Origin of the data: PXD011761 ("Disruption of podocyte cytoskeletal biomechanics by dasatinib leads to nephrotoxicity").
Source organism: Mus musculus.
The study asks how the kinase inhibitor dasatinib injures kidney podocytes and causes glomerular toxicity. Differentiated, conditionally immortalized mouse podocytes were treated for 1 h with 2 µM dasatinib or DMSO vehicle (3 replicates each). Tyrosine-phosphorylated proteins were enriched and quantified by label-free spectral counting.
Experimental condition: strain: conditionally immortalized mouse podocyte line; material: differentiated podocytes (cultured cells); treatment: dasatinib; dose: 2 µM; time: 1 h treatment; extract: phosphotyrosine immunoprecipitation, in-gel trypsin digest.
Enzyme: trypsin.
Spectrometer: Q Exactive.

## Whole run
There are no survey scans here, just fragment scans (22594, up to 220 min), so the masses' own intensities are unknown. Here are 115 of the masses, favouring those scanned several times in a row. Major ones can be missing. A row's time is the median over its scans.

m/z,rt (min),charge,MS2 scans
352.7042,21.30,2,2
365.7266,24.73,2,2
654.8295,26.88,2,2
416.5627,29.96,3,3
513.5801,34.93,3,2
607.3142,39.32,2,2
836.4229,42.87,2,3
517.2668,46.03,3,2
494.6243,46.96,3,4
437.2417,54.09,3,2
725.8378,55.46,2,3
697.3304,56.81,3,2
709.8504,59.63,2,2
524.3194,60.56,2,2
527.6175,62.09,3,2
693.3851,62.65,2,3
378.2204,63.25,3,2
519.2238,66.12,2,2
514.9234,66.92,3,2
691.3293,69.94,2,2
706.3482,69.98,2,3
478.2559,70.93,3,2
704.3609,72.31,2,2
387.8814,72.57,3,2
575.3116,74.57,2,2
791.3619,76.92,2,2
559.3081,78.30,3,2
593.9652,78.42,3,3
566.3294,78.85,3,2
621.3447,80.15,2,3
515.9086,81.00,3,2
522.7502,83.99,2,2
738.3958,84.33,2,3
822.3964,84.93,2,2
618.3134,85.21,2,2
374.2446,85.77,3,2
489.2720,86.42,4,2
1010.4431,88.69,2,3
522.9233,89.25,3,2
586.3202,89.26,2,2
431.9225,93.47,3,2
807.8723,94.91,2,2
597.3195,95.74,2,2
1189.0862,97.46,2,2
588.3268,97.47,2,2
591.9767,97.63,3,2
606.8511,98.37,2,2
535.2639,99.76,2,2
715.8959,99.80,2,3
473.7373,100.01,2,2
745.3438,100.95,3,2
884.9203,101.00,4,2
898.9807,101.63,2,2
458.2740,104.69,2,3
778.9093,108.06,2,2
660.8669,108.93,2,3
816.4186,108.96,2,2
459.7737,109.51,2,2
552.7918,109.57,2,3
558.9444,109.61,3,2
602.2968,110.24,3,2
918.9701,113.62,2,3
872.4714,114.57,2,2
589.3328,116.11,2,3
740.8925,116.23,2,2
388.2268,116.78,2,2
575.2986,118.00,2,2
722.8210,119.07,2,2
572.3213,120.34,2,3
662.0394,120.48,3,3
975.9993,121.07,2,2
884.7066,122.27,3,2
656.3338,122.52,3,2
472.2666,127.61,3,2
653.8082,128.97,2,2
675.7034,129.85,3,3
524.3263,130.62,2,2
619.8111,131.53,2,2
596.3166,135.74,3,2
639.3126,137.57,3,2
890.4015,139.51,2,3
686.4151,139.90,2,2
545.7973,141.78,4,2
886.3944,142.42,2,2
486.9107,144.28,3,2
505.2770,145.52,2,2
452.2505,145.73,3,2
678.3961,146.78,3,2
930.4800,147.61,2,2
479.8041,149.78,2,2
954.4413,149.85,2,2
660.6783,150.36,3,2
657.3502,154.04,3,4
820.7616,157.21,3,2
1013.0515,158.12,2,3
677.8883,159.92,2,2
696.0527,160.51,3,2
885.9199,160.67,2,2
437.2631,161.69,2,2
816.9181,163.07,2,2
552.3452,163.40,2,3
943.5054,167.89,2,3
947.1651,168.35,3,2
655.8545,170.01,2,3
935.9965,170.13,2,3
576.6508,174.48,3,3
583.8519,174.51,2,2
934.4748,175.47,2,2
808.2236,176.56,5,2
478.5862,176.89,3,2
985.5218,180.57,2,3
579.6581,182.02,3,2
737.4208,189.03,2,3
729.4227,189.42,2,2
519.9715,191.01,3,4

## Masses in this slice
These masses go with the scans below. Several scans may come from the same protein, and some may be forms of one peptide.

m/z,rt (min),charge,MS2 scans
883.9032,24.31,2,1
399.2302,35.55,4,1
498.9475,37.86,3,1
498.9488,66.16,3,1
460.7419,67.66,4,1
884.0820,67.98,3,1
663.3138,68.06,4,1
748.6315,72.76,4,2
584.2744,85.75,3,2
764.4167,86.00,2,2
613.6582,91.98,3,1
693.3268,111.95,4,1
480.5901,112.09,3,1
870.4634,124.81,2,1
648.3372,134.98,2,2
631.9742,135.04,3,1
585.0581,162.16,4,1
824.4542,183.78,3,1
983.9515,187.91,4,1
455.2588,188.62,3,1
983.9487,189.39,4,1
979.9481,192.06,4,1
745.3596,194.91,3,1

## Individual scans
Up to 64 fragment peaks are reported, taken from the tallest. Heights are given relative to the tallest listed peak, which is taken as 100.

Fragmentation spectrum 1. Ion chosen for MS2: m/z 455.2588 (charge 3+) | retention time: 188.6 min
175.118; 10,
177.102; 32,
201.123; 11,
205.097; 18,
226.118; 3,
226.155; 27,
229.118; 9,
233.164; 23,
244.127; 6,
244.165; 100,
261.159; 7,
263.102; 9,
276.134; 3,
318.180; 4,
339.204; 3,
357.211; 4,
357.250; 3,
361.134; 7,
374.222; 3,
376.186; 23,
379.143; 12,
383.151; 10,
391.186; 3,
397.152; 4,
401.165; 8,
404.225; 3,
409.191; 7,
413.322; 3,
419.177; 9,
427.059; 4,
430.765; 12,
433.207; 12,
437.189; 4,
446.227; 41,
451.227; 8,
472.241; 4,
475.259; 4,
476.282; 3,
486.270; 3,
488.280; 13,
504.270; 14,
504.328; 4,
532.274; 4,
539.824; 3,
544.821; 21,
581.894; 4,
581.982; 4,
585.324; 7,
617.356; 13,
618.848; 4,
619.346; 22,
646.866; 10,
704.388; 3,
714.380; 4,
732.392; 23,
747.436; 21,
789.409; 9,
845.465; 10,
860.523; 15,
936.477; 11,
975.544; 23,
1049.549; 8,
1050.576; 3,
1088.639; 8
Interpretation: AGFLDLKDFLPK
Match confidence: 99%
Protein: Talin-1 (Tln1, P26039)
Explained peaks: y2-18 = 226.16; y2 = 244.17; b3 = 276.13; int GFL = 318.18; int DLK = 357.21; y3 = 357.25; y6^2+ = 374.22; int FLD = 376.19; y7^2+ = 430.77; int GFLD = 433.21; int DLKD = 472.24; y8^2+ = 488.28; b9^2+ = 504.27; y9^2+ = 544.82; y5 = 619.35; y11^2+ = 646.87; y6 = 747.44; y7 = 860.52; y8 = 975.54; y9 = 1088.64

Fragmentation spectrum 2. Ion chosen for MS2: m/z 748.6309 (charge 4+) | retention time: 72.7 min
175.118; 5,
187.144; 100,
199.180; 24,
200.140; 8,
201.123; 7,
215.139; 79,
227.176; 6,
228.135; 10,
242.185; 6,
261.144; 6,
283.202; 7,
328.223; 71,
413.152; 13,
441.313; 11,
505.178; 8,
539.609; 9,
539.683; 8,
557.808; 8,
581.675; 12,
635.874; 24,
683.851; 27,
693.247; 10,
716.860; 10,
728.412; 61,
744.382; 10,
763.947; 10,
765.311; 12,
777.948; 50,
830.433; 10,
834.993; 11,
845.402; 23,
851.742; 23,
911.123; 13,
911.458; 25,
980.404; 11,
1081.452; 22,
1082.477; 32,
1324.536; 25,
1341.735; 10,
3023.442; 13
Interpretation: TLLIKTVETRDGQVINETSQHHDDLE
Match confidence: 90%
Protein: Vimentin (Vim, P20152)
Explained peaks: a2 = 187.14; int LL-28 = 199.18; int QV-28 = 200.14; int TV = 201.12; b2 = 215.14; int LL = 227.18; int QV = 228.14; int IK = 242.19; y2 = 261.14; b3 = 328.22; b4 = 441.31; int HHDD = 505.18; b11^2+ = 635.87; b13^2+ = 728.41; precursor-17^4+ = 744.38; y6 = 765.31; b14^2+ = 777.95; b24^3+ = 911.12; b24^3+ iso1 = 911.46; y8 = 980.40; y9 = 1081.45; y11 = 1324.54

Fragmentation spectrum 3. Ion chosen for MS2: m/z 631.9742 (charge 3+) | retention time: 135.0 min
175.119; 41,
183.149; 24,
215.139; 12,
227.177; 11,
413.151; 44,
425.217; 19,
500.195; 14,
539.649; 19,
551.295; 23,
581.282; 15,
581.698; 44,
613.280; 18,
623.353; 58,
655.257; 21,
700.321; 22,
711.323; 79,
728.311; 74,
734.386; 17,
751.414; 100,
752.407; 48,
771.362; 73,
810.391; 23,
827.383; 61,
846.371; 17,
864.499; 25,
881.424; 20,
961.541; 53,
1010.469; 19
Interpretation: C[Carbamidomethyl]HIAFAALEAVC[Carbamidomethyl]FQTR
Match confidence: 99%
Protein: Glycerol kinase (Gk, Q64516) (or a close relative)
Explained peaks: y1 = 175.12; y4 = 551.30; b6 = 700.32; y5 = 711.32; b7 = 771.36; y6 = 810.39; y7 = 881.42; y8 = 1010.47

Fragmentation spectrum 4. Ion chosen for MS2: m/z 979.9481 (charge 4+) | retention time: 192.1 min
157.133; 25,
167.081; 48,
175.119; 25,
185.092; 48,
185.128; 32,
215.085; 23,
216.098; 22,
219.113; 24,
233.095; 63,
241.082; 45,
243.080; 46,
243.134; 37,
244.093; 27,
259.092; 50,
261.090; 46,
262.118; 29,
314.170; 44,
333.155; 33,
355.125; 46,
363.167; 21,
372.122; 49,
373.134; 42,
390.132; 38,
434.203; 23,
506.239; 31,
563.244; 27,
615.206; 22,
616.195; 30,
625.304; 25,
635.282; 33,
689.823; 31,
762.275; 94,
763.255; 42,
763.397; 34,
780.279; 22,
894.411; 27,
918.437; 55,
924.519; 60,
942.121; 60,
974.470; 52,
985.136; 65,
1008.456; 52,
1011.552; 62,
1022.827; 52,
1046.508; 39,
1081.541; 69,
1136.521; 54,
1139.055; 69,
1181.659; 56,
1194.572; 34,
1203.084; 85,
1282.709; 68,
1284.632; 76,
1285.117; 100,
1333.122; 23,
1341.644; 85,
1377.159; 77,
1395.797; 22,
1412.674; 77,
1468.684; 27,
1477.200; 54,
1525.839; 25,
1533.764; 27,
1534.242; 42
Interpretation: EMEENFALEAANYQDTIGRLQDEIQNMKEEMAR
Match confidence: 99%
Protein: Vimentin (Vim, P20152)
Explained peaks: int AL-28 = 157.13; y1 = 175.12; int AL = 185.13; int FA = 219.11; a2 = 233.10; int EE-18 = 241.08; b2-18 = 243.08; int LE = 243.13; int EN = 244.09; int EE = 259.09; b2 = 261.09; int NF = 262.12; int ALE = 314.17; int NFA = 333.16; int EEN-18 = 355.13; b3-18 = 372.12; int EEN = 373.13; b3 = 390.13; y4 = 506.24; b5-18 = 615.21; b5-17 = 616.20; y10^2+ = 625.30; y5 = 635.28; y11^2+ = 689.82; b6-18 = 762.28; b6-17 = 763.26; b6 = 780.28; y7 = 894.41; y23^3+ = 918.44; y24^3+ = 942.12; y16^2+ = 974.47; y25^3+ = 985.14; y8 = 1008.46; y26^3+ = 1022.83; y27^3+ = 1046.51; y18^2+ = 1081.54; y9 = 1136.52; y19^2+ = 1139.06; y20-17^2+ = 1194.57; y20^2+ = 1203.08; y21^2+ = 1284.63; y22-17^2+ = 1333.12; y22^2+ = 1341.64; y23^2+ = 1377.16; y24^2+ = 1412.67; y25-17^2+ = 1468.68; y25^2+ = 1477.20; y26^2+ = 1533.76
Probable co-eluting peptide: NTFAEITGLSPGVTYLFK [z=2] - b2 = 216.10; b3 = 363.17; b4 = 434.20; b5 = 563.24; y8 = 924.52; y9 = 1011.55; y11 = 1181.66; y12 = 1282.71; y13 = 1395.80

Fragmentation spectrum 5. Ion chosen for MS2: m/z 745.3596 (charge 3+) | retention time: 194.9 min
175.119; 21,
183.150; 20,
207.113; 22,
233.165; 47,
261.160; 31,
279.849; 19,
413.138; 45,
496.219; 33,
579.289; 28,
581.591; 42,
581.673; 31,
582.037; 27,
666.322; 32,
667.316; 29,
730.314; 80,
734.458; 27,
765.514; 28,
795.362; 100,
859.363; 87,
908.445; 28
Interpretation: FLEGEVPLETFLESFSSM[Oxidation]R
Match confidence: 90%
Protein: Vacuolar protein sorting-associated protein 37C (Vps37c, Q8R105)
Explained peaks: y1 = 175.12; a2 = 233.17; b2 = 261.16; y4 = 496.22; y5-64 = 579.29; y6-64 = 666.32; y6 = 730.31; y7-64 = 795.36; y7 = 859.36; y8-64 = 908.45

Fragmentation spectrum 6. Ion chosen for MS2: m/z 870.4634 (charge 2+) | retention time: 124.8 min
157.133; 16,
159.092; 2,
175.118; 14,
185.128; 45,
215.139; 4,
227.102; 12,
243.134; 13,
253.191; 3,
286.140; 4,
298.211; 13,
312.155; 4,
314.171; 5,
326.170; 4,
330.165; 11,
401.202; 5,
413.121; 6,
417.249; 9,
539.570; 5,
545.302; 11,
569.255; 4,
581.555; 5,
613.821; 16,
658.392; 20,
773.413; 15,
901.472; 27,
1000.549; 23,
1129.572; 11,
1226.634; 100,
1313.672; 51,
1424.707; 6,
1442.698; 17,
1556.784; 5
Interpretation: LALESPEVQDLQLER
Match confidence: 99%
Protein: Vacuolar protein sorting-associated protein 37C (Vps37c, Q8R105)
Explained peaks: a2 = 157.13; y1 = 175.12; b2 = 185.13; int LE-28 = 215.14; int PE = 227.10; int LE = 243.13; b3 = 298.21; int LES-18 = 312.16; int ALE = 314.17; int PEV = 326.17; int LES = 330.17; int ALES = 401.20; y3 = 417.25; y4 = 545.30; int PEVQD = 569.26; y10^2+ = 613.82; y5 = 658.39; y6 = 773.41; y7 = 901.47; y8 = 1000.55; y9 = 1129.57; y10 = 1226.63; y11 = 1313.67; y12-18 = 1424.71; y12 = 1442.70

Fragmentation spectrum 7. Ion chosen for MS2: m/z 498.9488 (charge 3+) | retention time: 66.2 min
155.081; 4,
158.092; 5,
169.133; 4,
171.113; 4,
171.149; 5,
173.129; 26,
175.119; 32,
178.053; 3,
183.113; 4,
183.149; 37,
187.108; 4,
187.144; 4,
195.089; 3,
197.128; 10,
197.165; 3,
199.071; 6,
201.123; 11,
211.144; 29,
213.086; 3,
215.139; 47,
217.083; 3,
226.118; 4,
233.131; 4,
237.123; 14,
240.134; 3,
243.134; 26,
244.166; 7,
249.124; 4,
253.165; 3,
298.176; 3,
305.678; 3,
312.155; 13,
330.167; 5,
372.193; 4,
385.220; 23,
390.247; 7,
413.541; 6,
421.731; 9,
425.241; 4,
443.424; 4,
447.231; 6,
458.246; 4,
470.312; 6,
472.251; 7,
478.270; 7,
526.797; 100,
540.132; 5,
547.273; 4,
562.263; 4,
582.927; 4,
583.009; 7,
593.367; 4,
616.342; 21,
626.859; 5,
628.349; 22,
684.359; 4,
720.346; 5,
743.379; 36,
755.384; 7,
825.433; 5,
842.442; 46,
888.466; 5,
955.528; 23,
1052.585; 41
Interpretation: LESLPLVDTHSKR
Match confidence: 99%
Protein: Vimentin (Vim, P20152)
Explained peaks: y1-17 = 158.09; int SL-28 = 173.13; y1 = 175.12; int SL-18 = 183.11; int LP-28 = 183.15; int ES-18 = 199.07; int SL = 201.12; int LP = 211.14; a2 = 215.14; int ES = 217.08; b2 = 243.13; int SLP = 298.18; y5-18^2+ = 305.68; b3-18 = 312.16; b3 = 330.17; y6^2+ = 372.19; y3 = 390.25; y7^2+ = 421.73; b4-18 = 425.24; y8^2+ = 478.27; y9^2+ = 526.80; y11^2+ = 626.86; y5 = 628.35; y6 = 743.38; y7 = 842.44; y8 = 955.53; y9 = 1052.59

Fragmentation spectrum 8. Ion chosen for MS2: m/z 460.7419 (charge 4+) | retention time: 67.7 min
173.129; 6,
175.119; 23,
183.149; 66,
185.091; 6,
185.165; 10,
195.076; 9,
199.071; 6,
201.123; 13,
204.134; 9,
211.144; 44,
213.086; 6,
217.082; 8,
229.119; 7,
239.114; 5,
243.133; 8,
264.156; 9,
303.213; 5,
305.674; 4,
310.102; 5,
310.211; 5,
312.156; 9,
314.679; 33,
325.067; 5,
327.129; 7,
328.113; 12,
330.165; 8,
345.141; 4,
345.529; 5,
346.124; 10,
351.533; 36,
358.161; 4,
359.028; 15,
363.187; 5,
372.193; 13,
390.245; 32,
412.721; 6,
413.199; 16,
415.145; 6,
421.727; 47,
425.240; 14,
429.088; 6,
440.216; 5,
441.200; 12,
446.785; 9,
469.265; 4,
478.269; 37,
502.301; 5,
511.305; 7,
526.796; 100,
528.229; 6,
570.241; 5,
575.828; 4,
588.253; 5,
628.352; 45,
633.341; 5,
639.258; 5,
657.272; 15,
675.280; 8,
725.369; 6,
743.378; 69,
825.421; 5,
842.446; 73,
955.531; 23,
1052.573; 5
Against scan 7, this peptide measures about 345.11 Da heavier. The peaks in common include that scan's y5, y6, y6^2+, y7, y7^2+, y8, y8^2+ and y9^2+. Moved by the same mass: that scan's b2 to 588.25 (b5 here), b3 to 675.28 (b6 here).
Interpretation: ETN[Deamidated]LESLPLVDTHSKR
Match confidence: 90%
Protein: Vimentin (Vim, P20152)
Explained peaks: int SL-28 = 173.13; y1 = 175.12; int LP-28 = 183.15; int TN[Deamidated]-18 = 199.07; int SL = 201.12; int LP = 211.14; b2-18 = 213.09; int TN[Deamidated] = 217.08; int N[Deamidated]L = 229.12; int TH = 239.11; int LE = 243.13; y4^2+ = 264.16; y2 = 303.21; y5-18^2+ = 305.67; int PLV = 310.21; int TN[Deamidated]L-18 = 312.16; y5^2+ = 314.68; b3-18 = 328.11; int TN[Deamidated]L = 330.17; b3 = 346.12; y9^3+ = 351.53; int N[Deamidated]LE = 358.16; y6-18^2+ = 363.19; y6^2+ = 372.19; y3 = 390.25; y7-18^2+ = 412.72; y7^2+ = 421.73; int PLVD = 425.24; b4-18 = 441.20; y8-18^2+ = 469.27; y8^2+ = 478.27; y9^2+ = 526.80; b5-18 = 570.24; b5 = 588.25; y5 = 628.35; b6-18 = 657.27; b6 = 675.28; y6-18 = 725.37; y6 = 743.38; y7-17 = 825.42; y7 = 842.45; y8 = 955.53

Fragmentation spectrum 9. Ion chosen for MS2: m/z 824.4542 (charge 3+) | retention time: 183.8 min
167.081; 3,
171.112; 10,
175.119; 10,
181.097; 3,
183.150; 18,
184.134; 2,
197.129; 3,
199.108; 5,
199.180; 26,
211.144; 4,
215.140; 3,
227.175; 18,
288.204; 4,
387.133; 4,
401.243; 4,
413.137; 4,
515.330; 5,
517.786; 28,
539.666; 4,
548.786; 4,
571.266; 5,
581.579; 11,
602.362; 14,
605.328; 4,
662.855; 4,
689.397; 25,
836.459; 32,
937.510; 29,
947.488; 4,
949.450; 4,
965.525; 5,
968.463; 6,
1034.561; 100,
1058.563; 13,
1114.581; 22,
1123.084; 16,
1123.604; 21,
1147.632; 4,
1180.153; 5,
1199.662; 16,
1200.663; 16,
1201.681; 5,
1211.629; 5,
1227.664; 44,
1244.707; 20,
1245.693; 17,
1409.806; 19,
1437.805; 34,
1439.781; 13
Interpretation: LLEGEESRISLPLPTFSSLNLR
Match confidence: 99%
Protein: Vimentin (Vim, P20152)
Explained peaks: int PT-28 = 171.11; y1 = 175.12; int PT-18 = 181.10; int LP-28 = 183.15; int PT = 199.11; a2 = 199.18; int LP = 211.14; b2 = 227.18; y2 = 288.20; y4 = 515.33; y9^2+ = 517.79; b10-18^2+ = 548.79; y5 = 602.36; b11-18^2+ = 605.33; b12^2+ = 662.86; y6 = 689.40; y7 = 836.46; y8 = 937.51; y17^2+ = 965.53; y9 = 1034.56; y19^2+ = 1058.56; b10 = 1114.58; y20^2+ = 1123.08; y10 = 1147.63; a11 = 1199.66; a11 iso1 = 1200.66; b11 = 1227.66; y11 = 1244.71; a13 = 1409.81; b13 = 1437.81

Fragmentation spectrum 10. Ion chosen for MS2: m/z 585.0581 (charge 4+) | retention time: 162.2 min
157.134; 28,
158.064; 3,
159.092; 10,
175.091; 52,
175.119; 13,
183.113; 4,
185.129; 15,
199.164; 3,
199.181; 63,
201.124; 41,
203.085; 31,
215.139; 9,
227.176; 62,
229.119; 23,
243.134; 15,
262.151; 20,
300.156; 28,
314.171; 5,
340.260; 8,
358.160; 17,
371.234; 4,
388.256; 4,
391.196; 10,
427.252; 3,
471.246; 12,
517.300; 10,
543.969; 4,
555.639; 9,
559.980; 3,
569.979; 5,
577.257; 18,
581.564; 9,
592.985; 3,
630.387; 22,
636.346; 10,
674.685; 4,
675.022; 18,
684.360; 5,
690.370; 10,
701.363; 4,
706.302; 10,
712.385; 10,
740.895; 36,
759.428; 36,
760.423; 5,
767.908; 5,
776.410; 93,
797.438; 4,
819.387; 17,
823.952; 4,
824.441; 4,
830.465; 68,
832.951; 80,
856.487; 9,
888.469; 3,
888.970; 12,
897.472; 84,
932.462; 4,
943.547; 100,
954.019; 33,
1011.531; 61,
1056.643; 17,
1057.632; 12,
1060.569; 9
Interpretation: MALDIEIATYRKLLEGEESR
Match confidence: 99%
Protein: Vimentin (Vim, P20152) (or a close relative)
Explained peaks: int AL-28 = 157.13; a2 = 175.09; y1 = 175.12; int AL = 185.13; int LD-28 = 201.12; b2 = 203.09; int IE-28 = 215.14; int LD = 229.12; int IE = 243.13; y2 = 262.15; int ALD = 300.16; int EIA = 314.17; int DIE = 358.16; y3 = 391.20; int LDIE = 471.25; y14^3+ = 555.64; y5 = 577.26; y16^3+ = 636.35; y17^3+ = 674.69; y11^2+ = 690.37; y6 = 706.30; y18^3+ = 712.39; y12^2+ = 740.90; y13-17^2+ = 767.91; y13^2+ = 776.41; y7 = 819.39; y14-18^2+ = 823.95; y14-17^2+ = 824.44; y14^2+ = 832.95; y15-18^2+ = 888.47; y15-17^2+ = 888.97; y15^2+ = 897.47; y8 = 932.46; y16^2+ = 954.02; y17^2+ = 1011.53; y9 = 1060.57
Probable co-eluting peptide: ILLAELEQLK [z=2] - b2 = 227.18; b3 = 340.26; y3 = 388.26; y4 = 517.30; y5 = 630.39; y6 = 759.43; y7 = 830.47; y8 = 943.55

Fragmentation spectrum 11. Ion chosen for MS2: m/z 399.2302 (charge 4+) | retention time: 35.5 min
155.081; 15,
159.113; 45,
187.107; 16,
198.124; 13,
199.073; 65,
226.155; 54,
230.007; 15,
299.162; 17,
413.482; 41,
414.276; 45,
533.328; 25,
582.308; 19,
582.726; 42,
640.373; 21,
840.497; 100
Interpretation: AGSVDVPKPNKSPGIK
Match confidence: 90%
Protein: 28S rRNA (cytosine-C(5))-methyltransferase (Nop2, Q922K7)
Explained peaks: int PG = 155.08; y3^2+ = 159.11; int SV = 187.11; int PK = 226.16; y4 = 414.28; y10^2+ = 533.33; b12-17^2+ = 582.31; y12^2+ = 640.37; y8 = 840.50

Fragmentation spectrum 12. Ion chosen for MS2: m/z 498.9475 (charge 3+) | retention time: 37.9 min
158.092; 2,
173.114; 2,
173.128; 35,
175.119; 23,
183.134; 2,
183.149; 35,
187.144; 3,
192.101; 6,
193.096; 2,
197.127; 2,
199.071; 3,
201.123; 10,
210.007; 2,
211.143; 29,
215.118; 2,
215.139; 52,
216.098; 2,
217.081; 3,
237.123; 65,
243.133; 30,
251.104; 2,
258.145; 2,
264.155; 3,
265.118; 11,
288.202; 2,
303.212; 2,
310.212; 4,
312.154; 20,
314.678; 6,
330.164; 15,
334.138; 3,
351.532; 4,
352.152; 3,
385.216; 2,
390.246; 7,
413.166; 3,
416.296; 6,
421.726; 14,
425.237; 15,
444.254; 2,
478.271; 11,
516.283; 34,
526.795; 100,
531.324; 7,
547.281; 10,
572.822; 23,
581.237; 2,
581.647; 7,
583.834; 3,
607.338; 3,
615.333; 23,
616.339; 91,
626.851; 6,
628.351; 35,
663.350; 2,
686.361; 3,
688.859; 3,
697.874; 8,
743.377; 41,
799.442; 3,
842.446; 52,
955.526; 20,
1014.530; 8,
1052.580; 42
Same precursor as scan 7, but 28 min earlier. Recurring here: that scan's y6, y7, y7^2+, y8, y8^2+, y9, y9^2+ and y11^2+.
Interpretation: LESLPLVDTHSKR
Match confidence: 99%
Protein: Vimentin (Vim, P20152)
Explained peaks: y1-17 = 158.09; int SL-28 = 173.13; y1 = 175.12; int LP-28 = 183.15; int ES-18 = 199.07; int SL = 201.12; int LP = 211.14; a2 = 215.14; int ES = 217.08; b2 = 243.13; y4^2+ = 264.16; y2 = 303.21; int PLV = 310.21; b3-18 = 312.15; y5^2+ = 314.68; b3 = 330.16; y3 = 390.25; y7^2+ = 421.73; b4-18 = 425.24; y8^2+ = 478.27; y9^2+ = 526.80; y11^2+ = 626.85; y5 = 628.35; y6 = 743.38; y7 = 842.45; y8 = 955.53; y9 = 1052.58

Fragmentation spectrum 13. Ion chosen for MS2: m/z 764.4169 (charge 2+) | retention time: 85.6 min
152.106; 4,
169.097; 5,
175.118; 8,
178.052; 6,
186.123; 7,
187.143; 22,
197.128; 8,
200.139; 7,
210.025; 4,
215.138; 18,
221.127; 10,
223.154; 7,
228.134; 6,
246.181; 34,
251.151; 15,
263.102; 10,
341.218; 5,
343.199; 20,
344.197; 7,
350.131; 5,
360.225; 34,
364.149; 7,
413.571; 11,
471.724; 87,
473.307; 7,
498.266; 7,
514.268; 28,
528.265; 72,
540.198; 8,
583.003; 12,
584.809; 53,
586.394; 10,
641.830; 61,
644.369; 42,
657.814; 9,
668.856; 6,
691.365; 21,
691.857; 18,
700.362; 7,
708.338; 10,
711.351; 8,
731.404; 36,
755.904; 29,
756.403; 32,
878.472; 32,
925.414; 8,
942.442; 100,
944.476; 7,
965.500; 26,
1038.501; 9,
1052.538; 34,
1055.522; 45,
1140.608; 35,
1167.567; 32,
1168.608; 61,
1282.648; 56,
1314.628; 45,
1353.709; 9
Interpretation: HLREYQDLLNVK
Match confidence: 99%
Protein: Vimentin (Vim, P20152) (or a close relative)
Explained peaks: int LN-28 = 200.14; a2 = 223.15; int LN = 228.13; y2 = 246.18; b2 = 251.15; int LLN = 341.22; y3-17 = 343.20; y3 = 360.23; b7^2+ = 471.72; y4 = 473.31; b8^2+ = 528.27; b9^2+ = 584.81; y5 = 586.39; b10^2+ = 641.83; b11^2+ = 691.37; precursor-17^2+ = 755.90; precursor-17^2+ iso1 = 756.40; b7-17 = 925.41; b7 = 942.44; b8-17 = 1038.50; b8 = 1055.52; a9 = 1140.61; b9 = 1168.61; b10 = 1282.65
Probable co-eluting peptide: LTFDSSFSPNTGKK [z=2] - b2 = 215.14; y6 = 644.37; y7 = 731.40; y8 = 878.47; y9 = 965.50; y10 = 1052.54; y11 = 1167.57; y12 = 1314.63

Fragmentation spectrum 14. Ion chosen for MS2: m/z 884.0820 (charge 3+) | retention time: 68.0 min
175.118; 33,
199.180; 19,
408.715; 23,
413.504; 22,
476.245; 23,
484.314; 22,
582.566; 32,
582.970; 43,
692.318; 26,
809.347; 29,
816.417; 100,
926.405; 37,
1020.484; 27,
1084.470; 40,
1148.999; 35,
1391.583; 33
Interpretation: LLKEGEEPTVYSDDEEPKDETAR
Match confidence: 90%
Protein: Membrane-associated progesterone receptor component 1 (Pgrmc1, O55022)
Explained peaks: y1 = 175.12; a2 = 199.18; y7^2+ = 408.72; y4 = 476.25; b4 = 484.31; y7 = 816.42; y16^2+ = 926.41; y12 = 1391.58

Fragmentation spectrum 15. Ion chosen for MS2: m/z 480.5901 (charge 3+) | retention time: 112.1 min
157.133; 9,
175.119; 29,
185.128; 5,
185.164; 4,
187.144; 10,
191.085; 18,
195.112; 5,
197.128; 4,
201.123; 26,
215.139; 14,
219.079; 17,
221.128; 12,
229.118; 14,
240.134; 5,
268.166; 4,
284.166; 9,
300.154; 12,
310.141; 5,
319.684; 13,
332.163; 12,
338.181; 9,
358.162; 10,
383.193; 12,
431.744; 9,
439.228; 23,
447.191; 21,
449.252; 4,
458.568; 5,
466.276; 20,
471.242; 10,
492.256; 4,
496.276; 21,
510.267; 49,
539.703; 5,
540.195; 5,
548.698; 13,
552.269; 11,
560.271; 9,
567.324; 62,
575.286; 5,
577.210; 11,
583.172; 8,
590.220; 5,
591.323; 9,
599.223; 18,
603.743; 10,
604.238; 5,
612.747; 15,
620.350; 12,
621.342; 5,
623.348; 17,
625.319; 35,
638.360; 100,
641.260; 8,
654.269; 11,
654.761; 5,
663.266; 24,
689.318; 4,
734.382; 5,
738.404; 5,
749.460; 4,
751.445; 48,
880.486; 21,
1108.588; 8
Interpretation: M[Oxidation]ALDIEIATYRK
Match confidence: 99%
Protein: Vimentin (Vim, P20152) (or a close relative)
Explained peaks: int AL-28 = 157.13; int AL = 185.13; a2 = 191.09; int LD-28 = 201.12; b2 = 219.08; int LD = 229.12; b3-64 = 268.17; y4^2+ = 284.17; int ALD = 300.15; y5^2+ = 319.68; b3 = 332.16; int DIE = 358.16; b4-64 = 383.19; y7-18^2+ = 431.74; b4 = 447.19; y3-17 = 449.25; y3 = 466.28; int LDIE = 471.24; int ATYR = 492.26; b5-64 = 496.28; b5 = 560.27; y4 = 567.32; y5-18 = 620.35; b6-64 = 625.32; y5 = 638.36; b6 = 689.32; b7-64 = 738.40; y6 = 751.45; y7 = 880.49; y9 = 1108.59

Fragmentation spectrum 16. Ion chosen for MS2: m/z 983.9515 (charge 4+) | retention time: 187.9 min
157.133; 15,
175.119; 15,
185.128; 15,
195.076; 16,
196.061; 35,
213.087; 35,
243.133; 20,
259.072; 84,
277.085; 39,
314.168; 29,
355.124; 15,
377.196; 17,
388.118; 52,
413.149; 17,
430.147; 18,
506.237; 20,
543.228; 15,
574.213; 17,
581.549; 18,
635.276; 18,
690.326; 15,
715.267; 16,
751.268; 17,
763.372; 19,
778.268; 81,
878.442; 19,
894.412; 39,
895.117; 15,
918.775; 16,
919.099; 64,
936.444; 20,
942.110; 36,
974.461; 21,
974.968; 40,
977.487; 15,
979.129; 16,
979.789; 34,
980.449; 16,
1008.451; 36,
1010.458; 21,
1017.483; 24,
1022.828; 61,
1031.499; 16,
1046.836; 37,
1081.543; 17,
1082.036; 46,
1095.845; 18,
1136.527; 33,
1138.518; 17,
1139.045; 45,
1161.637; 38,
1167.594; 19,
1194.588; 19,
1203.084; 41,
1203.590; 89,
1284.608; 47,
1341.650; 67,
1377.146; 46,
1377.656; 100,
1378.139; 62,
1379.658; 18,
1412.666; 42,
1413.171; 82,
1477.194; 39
Relative to scan 4, this peptide measures about 16.01 Da heavier. Recurring here: scan 4's y20^2+, y21^2+, y22^2+, y23^2+, y24^2+, y24^3+, y25^2+ and y26^3+.
Interpretation: EM[Oxidation]EENFALEAANYQDTIGRLQDEIQNMKEEMAR
Match confidence: 99%
Protein: Vimentin (Vim, P20152)
Explained peaks: int AL-28 = 157.13; y1 = 175.12; int AL = 185.13; b2-64 = 213.09; int LE = 243.13; b2-18 = 259.07; b2 = 277.09; int ALE = 314.17; y3 = 377.20; b3-18 = 388.12; y4 = 506.24; y5 = 635.28; y6 = 763.37; b6-18 = 778.27; y7 = 894.41; y24^3+ = 942.11; y16^2+ = 974.46; y16^2+ iso1 = 974.97; y8 = 1008.45; y26^3+ = 1022.83; y18^2+ = 1081.54; y9 = 1136.53; y19^2+ = 1139.05; y20^2+ = 1203.08; y20^2+ iso1 = 1203.59; y21^2+ = 1284.61; y22^2+ = 1341.65; y23^2+ = 1377.15; y23^2+ iso1 = 1377.66; y24^2+ = 1412.67; y24^2+ iso1 = 1413.17; y25^2+ = 1477.19

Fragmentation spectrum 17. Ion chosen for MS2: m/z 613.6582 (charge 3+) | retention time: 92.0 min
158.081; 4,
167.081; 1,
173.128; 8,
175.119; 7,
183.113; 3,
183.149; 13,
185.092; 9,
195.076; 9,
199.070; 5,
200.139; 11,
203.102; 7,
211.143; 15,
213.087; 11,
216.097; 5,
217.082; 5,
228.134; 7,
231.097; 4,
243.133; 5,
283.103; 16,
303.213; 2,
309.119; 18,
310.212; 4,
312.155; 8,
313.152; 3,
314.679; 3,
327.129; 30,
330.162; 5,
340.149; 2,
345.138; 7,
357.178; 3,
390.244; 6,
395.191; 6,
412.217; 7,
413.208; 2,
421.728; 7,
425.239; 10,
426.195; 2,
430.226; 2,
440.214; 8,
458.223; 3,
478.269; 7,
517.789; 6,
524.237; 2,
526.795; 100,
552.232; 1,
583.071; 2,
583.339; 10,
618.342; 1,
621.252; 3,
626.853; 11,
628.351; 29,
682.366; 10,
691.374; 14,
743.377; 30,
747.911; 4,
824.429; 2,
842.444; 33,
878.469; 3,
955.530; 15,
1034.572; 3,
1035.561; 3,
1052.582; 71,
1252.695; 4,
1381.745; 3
Relative to scan 8, the neutral mass is about 0.99 Da lighter. The peaks in common include that scan's y5, y5^2+, y6, y7, y7^2+, y8, y8^2+ and y9^2+. Shifted by that mass: that scan's b3 to 345.14.
Interpretation: ETNLESLPLVDTHSKR
Match confidence: 99%
Protein: Vimentin (Vim, P20152)
Explained peaks: y1 = 175.12; int LP-28 = 183.15; int ES-18 = 199.07; int NL-28 = 200.14; a2 = 203.10; int LP = 211.14; b2-18 = 213.09; int TN = 216.10; int ES = 217.08; int NL = 228.13; b2 = 231.10; int LE = 243.13; y2 = 303.21; int PLV = 310.21; int LES-18 = 312.16; y5^2+ = 314.68; b3-18 = 327.13; int LES = 330.16; b3 = 345.14; int NLE = 357.18; y3 = 390.24; y7^2+ = 421.73; int PLVD = 425.24; a4 = 430.23; b4-18 = 440.21; b4 = 458.22; y8^2+ = 478.27; y9-18^2+ = 517.79; y9^2+ = 526.80; y10^2+ = 583.34; y11-17^2+ = 618.34; y11^2+ = 626.85; y5 = 628.35; y12-18^2+ = 682.37; y12^2+ = 691.37; y6 = 743.38; y13^2+ = 747.91; y7-18 = 824.43; y7 = 842.44; y8 = 955.53; y9-18 = 1034.57; y9-17 = 1035.56; y9 = 1052.58; y11 = 1252.70; y12 = 1381.75

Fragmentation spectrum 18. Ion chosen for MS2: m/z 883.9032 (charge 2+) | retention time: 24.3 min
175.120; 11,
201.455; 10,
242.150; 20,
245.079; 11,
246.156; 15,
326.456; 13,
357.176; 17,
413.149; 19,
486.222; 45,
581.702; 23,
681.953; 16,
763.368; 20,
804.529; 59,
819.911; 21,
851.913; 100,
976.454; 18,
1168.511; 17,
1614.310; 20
Interpretation: LQDEIQNM[Oxidation]KEEM[Oxidation]AR
Match confidence: 90%
Protein: Vimentin (Vim, P20152)
Explained peaks: y1 = 175.12; b2 = 242.15; y2 = 246.16; b3 = 357.18; b4 = 486.22; precursor-64^2+ = 851.91; y8-64 = 976.45; y9 = 1168.51

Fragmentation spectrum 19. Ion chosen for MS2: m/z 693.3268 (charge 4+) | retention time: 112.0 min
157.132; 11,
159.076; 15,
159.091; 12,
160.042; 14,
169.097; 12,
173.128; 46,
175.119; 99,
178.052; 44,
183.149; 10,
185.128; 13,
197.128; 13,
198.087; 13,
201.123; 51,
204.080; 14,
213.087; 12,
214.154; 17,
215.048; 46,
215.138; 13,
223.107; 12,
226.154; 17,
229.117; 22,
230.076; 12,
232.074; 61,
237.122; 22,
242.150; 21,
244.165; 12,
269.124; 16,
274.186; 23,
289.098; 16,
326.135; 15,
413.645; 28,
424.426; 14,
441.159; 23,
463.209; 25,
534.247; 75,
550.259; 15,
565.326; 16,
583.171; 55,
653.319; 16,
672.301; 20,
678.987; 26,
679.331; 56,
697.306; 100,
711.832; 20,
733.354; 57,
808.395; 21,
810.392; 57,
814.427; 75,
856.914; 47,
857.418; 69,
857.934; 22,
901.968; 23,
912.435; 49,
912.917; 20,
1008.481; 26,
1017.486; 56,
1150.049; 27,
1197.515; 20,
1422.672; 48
Interpretation: AC[Carbamidomethyl]QLTYPLHTYPKEEELYAC[Carbamidomethyl]QR
Match confidence: 90%
Protein: Transmembrane protein 59 (Tmem59, Q9QY73)
Explained peaks: y1 = 175.12; a2 = 204.08; b2 = 232.07; y3 = 463.21; y4 = 534.25; y5 = 697.31; y11^2+ = 711.83; y6 = 810.39; y14^2+ = 912.44; y16-18^2+ = 1008.48; y16^2+ = 1017.49; y9 = 1197.52; y11 = 1422.67

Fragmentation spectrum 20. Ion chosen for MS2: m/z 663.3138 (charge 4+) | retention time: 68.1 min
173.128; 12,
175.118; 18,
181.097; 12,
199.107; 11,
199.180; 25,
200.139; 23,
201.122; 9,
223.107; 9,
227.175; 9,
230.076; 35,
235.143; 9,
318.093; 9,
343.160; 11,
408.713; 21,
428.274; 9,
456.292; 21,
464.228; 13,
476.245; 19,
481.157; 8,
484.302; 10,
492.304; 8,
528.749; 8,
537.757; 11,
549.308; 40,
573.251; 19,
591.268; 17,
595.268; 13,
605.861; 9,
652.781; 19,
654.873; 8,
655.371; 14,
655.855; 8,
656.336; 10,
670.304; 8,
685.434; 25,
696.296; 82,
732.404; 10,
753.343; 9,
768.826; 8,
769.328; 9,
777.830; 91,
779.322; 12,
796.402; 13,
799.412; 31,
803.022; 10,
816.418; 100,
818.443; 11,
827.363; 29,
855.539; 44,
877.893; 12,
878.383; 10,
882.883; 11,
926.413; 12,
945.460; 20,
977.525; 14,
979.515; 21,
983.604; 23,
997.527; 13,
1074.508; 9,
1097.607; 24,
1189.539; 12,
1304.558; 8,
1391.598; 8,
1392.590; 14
Same neutral mass as scan 14, in a different charge state and at about the same time. Shared peaks include that scan's y1, y4, y7, y7^2+, y12 and y16^2+.
Interpretation: LLKEGEEPTVYSDDEEPKDETAR
Match confidence: 99%
Protein: Membrane-associated progesterone receptor component 1 (Pgrmc1, O55022)
Explained peaks: int TV-28 = 173.13; y1 = 175.12; int PT-18 = 181.10; int PT = 199.11; a2 = 199.18; int TV = 201.12; b2 = 227.18; int SDD = 318.09; y7^2+ = 408.71; y8-18^2+ = 464.23; y4 = 476.25; int YSDD = 481.16; y9-18^2+ = 528.75; y9^2+ = 537.76; y5 = 591.27; y10^2+ = 595.27; y11^2+ = 652.78; y12^2+ = 696.30; y13-18^2+ = 768.83; y13-18^2+ iso1 = 769.33; y13^2+ = 777.83; b7 = 799.41; y7 = 816.42; y14^2+ = 827.36; y15^2+ = 877.89; y16^2+ = 926.41; y8 = 945.46; b9-18 = 979.52; b9 = 997.53; y9 = 1074.51; y10 = 1189.54; y11 = 1304.56; y12 = 1391.60; y12 iso1 = 1392.59

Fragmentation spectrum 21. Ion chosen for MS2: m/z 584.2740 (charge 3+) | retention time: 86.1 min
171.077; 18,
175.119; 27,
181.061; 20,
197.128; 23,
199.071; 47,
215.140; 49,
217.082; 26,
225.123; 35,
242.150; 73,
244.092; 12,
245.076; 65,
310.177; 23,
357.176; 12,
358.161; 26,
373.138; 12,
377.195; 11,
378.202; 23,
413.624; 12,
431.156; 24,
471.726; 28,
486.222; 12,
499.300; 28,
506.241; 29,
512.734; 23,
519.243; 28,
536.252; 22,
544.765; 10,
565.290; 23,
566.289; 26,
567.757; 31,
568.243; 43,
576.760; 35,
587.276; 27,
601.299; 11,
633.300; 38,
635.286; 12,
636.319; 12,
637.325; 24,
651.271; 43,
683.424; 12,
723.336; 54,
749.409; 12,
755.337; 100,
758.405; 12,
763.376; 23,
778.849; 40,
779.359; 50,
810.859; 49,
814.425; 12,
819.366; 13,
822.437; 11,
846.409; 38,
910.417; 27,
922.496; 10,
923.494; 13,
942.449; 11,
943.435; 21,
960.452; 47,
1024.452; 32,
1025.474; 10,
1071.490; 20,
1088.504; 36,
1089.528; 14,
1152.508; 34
Against scan 18, the neutral mass is about 15.99 Da lighter. Recurring here: that scan's b2, b3, b4 and y1. Shifted by that mass: scan 18's y9 to 1152.51.
Interpretation: LQDEIQNM[Oxidation]KEEMAR
Match confidence: 95%
Protein: Vimentin (Vim, P20152)
Explained peaks: y1 = 175.12; b2-17 = 225.12; b2 = 242.15; b3 = 357.18; int DEI = 358.16; int QDE = 373.14; y3 = 377.20; b4 = 486.22; y4 = 506.24; y8^2+ = 512.73; y9-64^2+ = 544.77; y9-18^2+ = 567.76; y9-17^2+ = 568.24; y9^2+ = 576.76; y10-64^2+ = 601.30; y10^2+ = 633.30; y5 = 635.29; y12-64^2+ = 723.34; y12^2+ = 755.34; y6 = 763.38; y13-17^2+ = 810.86; y13^2+ = 819.37; y7-64 = 846.41; y7 = 910.42; y8-64 = 960.45; y8 = 1024.45; y9 = 1152.51

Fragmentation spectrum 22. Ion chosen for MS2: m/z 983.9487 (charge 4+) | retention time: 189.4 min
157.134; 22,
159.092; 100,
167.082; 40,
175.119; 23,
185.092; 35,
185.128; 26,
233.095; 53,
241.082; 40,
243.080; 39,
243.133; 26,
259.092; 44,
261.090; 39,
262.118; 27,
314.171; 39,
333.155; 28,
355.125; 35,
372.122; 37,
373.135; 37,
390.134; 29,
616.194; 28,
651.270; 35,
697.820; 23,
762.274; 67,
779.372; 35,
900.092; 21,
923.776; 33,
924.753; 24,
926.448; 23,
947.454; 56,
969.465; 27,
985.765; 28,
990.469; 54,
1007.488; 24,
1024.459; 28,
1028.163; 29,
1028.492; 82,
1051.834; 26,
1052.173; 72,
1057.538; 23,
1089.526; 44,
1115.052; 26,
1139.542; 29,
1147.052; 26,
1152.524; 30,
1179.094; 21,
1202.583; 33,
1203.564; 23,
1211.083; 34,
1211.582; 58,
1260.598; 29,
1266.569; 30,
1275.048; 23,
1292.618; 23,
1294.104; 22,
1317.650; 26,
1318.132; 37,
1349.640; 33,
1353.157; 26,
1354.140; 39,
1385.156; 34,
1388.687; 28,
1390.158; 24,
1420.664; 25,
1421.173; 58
Against scan 4, this peptide measures about 16.00 Da heavier. The peaks in common include that scan's b2, b3 and y1. Shifted by that mass, divided by the ion's charge: that scan's y5 to 651.27, y8 to 1024.46, y9 to 1152.52, y11^2+ to 697.82, y18^2+ to 1089.53.
Interpretation: EMEENFALEAANYQDTIGRLQDEIQNMKEEM[Oxidation]AR
Match confidence: 98%
Protein: Vimentin (Vim, P20152)
Explained peaks: int AL-28 = 157.13; y1 = 175.12; int AL = 185.13; a2 = 233.10; int EE-18 = 241.08; b2-18 = 243.08; int LE = 243.13; int EE = 259.09; b2 = 261.09; int NF = 262.12; int ALE = 314.17; int NFA = 333.16; int EEN-18 = 355.13; b3-18 = 372.12; int EEN = 373.14; b3 = 390.13; b5-17 = 616.19; y5 = 651.27; y11^2+ = 697.82; b6-18 = 762.27; y6 = 779.37; y22^3+ = 900.09; y23^3+ = 923.78; y24^3+ = 947.45; y25^3+ = 990.47; y8 = 1024.46; y26^3+ = 1028.16; y26^3+ iso1 = 1028.49; y27^3+ = 1051.83; y27^3+ iso1 = 1052.17; y18-64^2+ = 1057.54; y18^2+ = 1089.53; y19-64^2+ = 1115.05; b20-18^2+ = 1139.54; y19^2+ = 1147.05; y9 = 1152.52; y20-17^2+ = 1202.58; b21-18^2+ = 1203.56; y20^2+ = 1211.08; y20^2+ iso1 = 1211.58; y21^2+ = 1292.62; y22^2+ = 1349.64; y23-64^2+ = 1353.16; y23^2+ = 1385.16; y24^2+ = 1420.66; y24^2+ iso1 = 1421.17

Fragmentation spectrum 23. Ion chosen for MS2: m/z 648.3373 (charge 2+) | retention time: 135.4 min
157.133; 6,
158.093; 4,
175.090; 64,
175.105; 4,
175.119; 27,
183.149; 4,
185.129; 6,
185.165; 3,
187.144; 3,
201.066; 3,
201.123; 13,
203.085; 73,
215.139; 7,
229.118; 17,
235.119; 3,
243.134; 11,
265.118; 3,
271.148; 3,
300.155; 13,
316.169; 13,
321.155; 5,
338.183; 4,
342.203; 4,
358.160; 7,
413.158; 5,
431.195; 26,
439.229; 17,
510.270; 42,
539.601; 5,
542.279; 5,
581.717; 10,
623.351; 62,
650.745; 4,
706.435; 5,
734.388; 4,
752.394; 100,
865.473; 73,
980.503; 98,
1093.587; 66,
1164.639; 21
Interpretation: MALDIEIATYR
Match confidence: 99%
Protein: Vimentin (Vim, P20152) (or a close relative)
Explained peaks: int AL-28 = 157.13; y1-17 = 158.09; a2 = 175.09; y1 = 175.12; int AL = 185.13; int LD-28 = 201.12; b2 = 203.09; int IE-28 = 215.14; int LD = 229.12; int IE = 243.13; int TY = 265.12; int ALD = 300.16; b3 = 316.17; y2-17 = 321.16; y2 = 338.18; int LDI = 342.20; int DIE = 358.16; b4 = 431.20; y3 = 439.23; y4 = 510.27; y5 = 623.35; y6-18 = 734.39; y6 = 752.39; y7 = 865.47; y8 = 980.50; y9 = 1093.59

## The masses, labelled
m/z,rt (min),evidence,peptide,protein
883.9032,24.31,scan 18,LQDEIQNM[Oxidation]KEEM[Oxidation]AR,Vim
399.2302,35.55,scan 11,AGSVDVPKPNKSPGIK,Nop2
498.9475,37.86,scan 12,LESLPLVDTHSKR,Vim
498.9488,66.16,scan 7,LESLPLVDTHSKR,Vim
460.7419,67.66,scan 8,ETN[Deamidated]LESLPLVDTHSKR,Vim
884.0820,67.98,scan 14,LLKEGEEPTVYSDDEEPKDETAR,Pgrmc1
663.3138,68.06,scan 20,LLKEGEEPTVYSDDEEPKDETAR,Pgrmc1
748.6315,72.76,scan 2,TLLIKTVETRDGQVINETSQHHDDLE,Vim
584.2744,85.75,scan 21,LQDEIQNM[Oxidation]KEEMAR,Vim
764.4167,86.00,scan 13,HLREYQDLLNVK,Vim (or a close relative)
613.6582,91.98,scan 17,ETNLESLPLVDTHSKR,Vim
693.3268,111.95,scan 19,AC[Carbamidomethyl]QLTYPLHTYPKEEELYAC[Carbamidomethyl]QR,Tmem59
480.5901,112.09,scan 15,M[Oxidation]ALDIEIATYRK,Vim (or a close relative)
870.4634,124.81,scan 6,LALESPEVQDLQLER,Vps37c
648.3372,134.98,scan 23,MALDIEIATYR,Vim (or a close relative)
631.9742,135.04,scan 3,C[Carbamidomethyl]HIAFAALEAVC[Carbamidomethyl]FQTR,Gk (or a close relative)
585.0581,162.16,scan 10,MALDIEIATYRKLLEGEESR,Vim (or a close relative)
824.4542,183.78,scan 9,LLEGEESRISLPLPTFSSLNLR,Vim
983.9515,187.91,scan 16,EM[Oxidation]EENFALEAANYQDTIGRLQDEIQNMKEEMAR,Vim
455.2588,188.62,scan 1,AGFLDLKDFLPK,Tln1
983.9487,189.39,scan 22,EMEENFALEAANYQDTIGRLQDEIQNMKEEM[Oxidation]AR,Vim
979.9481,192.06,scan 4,EMEENFALEAANYQDTIGRLQDEIQNMKEEMAR,Vim
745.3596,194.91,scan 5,FLEGEVPLETFLESFSSM[Oxidation]R,Vps37c

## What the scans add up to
- Scans 2, 4, 7, 8, 9, 10, 12, 13, 15, 16, 17, 18, 21, 22 and 23: 10 peptides of Vimentin (Vim, P20152). These scans cover residues 346-466 of its 466 residues. 4 of the peptides could also come from a close relative.
- Scans 5 and 6: 2 peptides of Vacuolar protein sorting-associated protein 37C (Vps37c, Q8R105). These scans cover residues 25-39 and 122-140 of its 352 residues.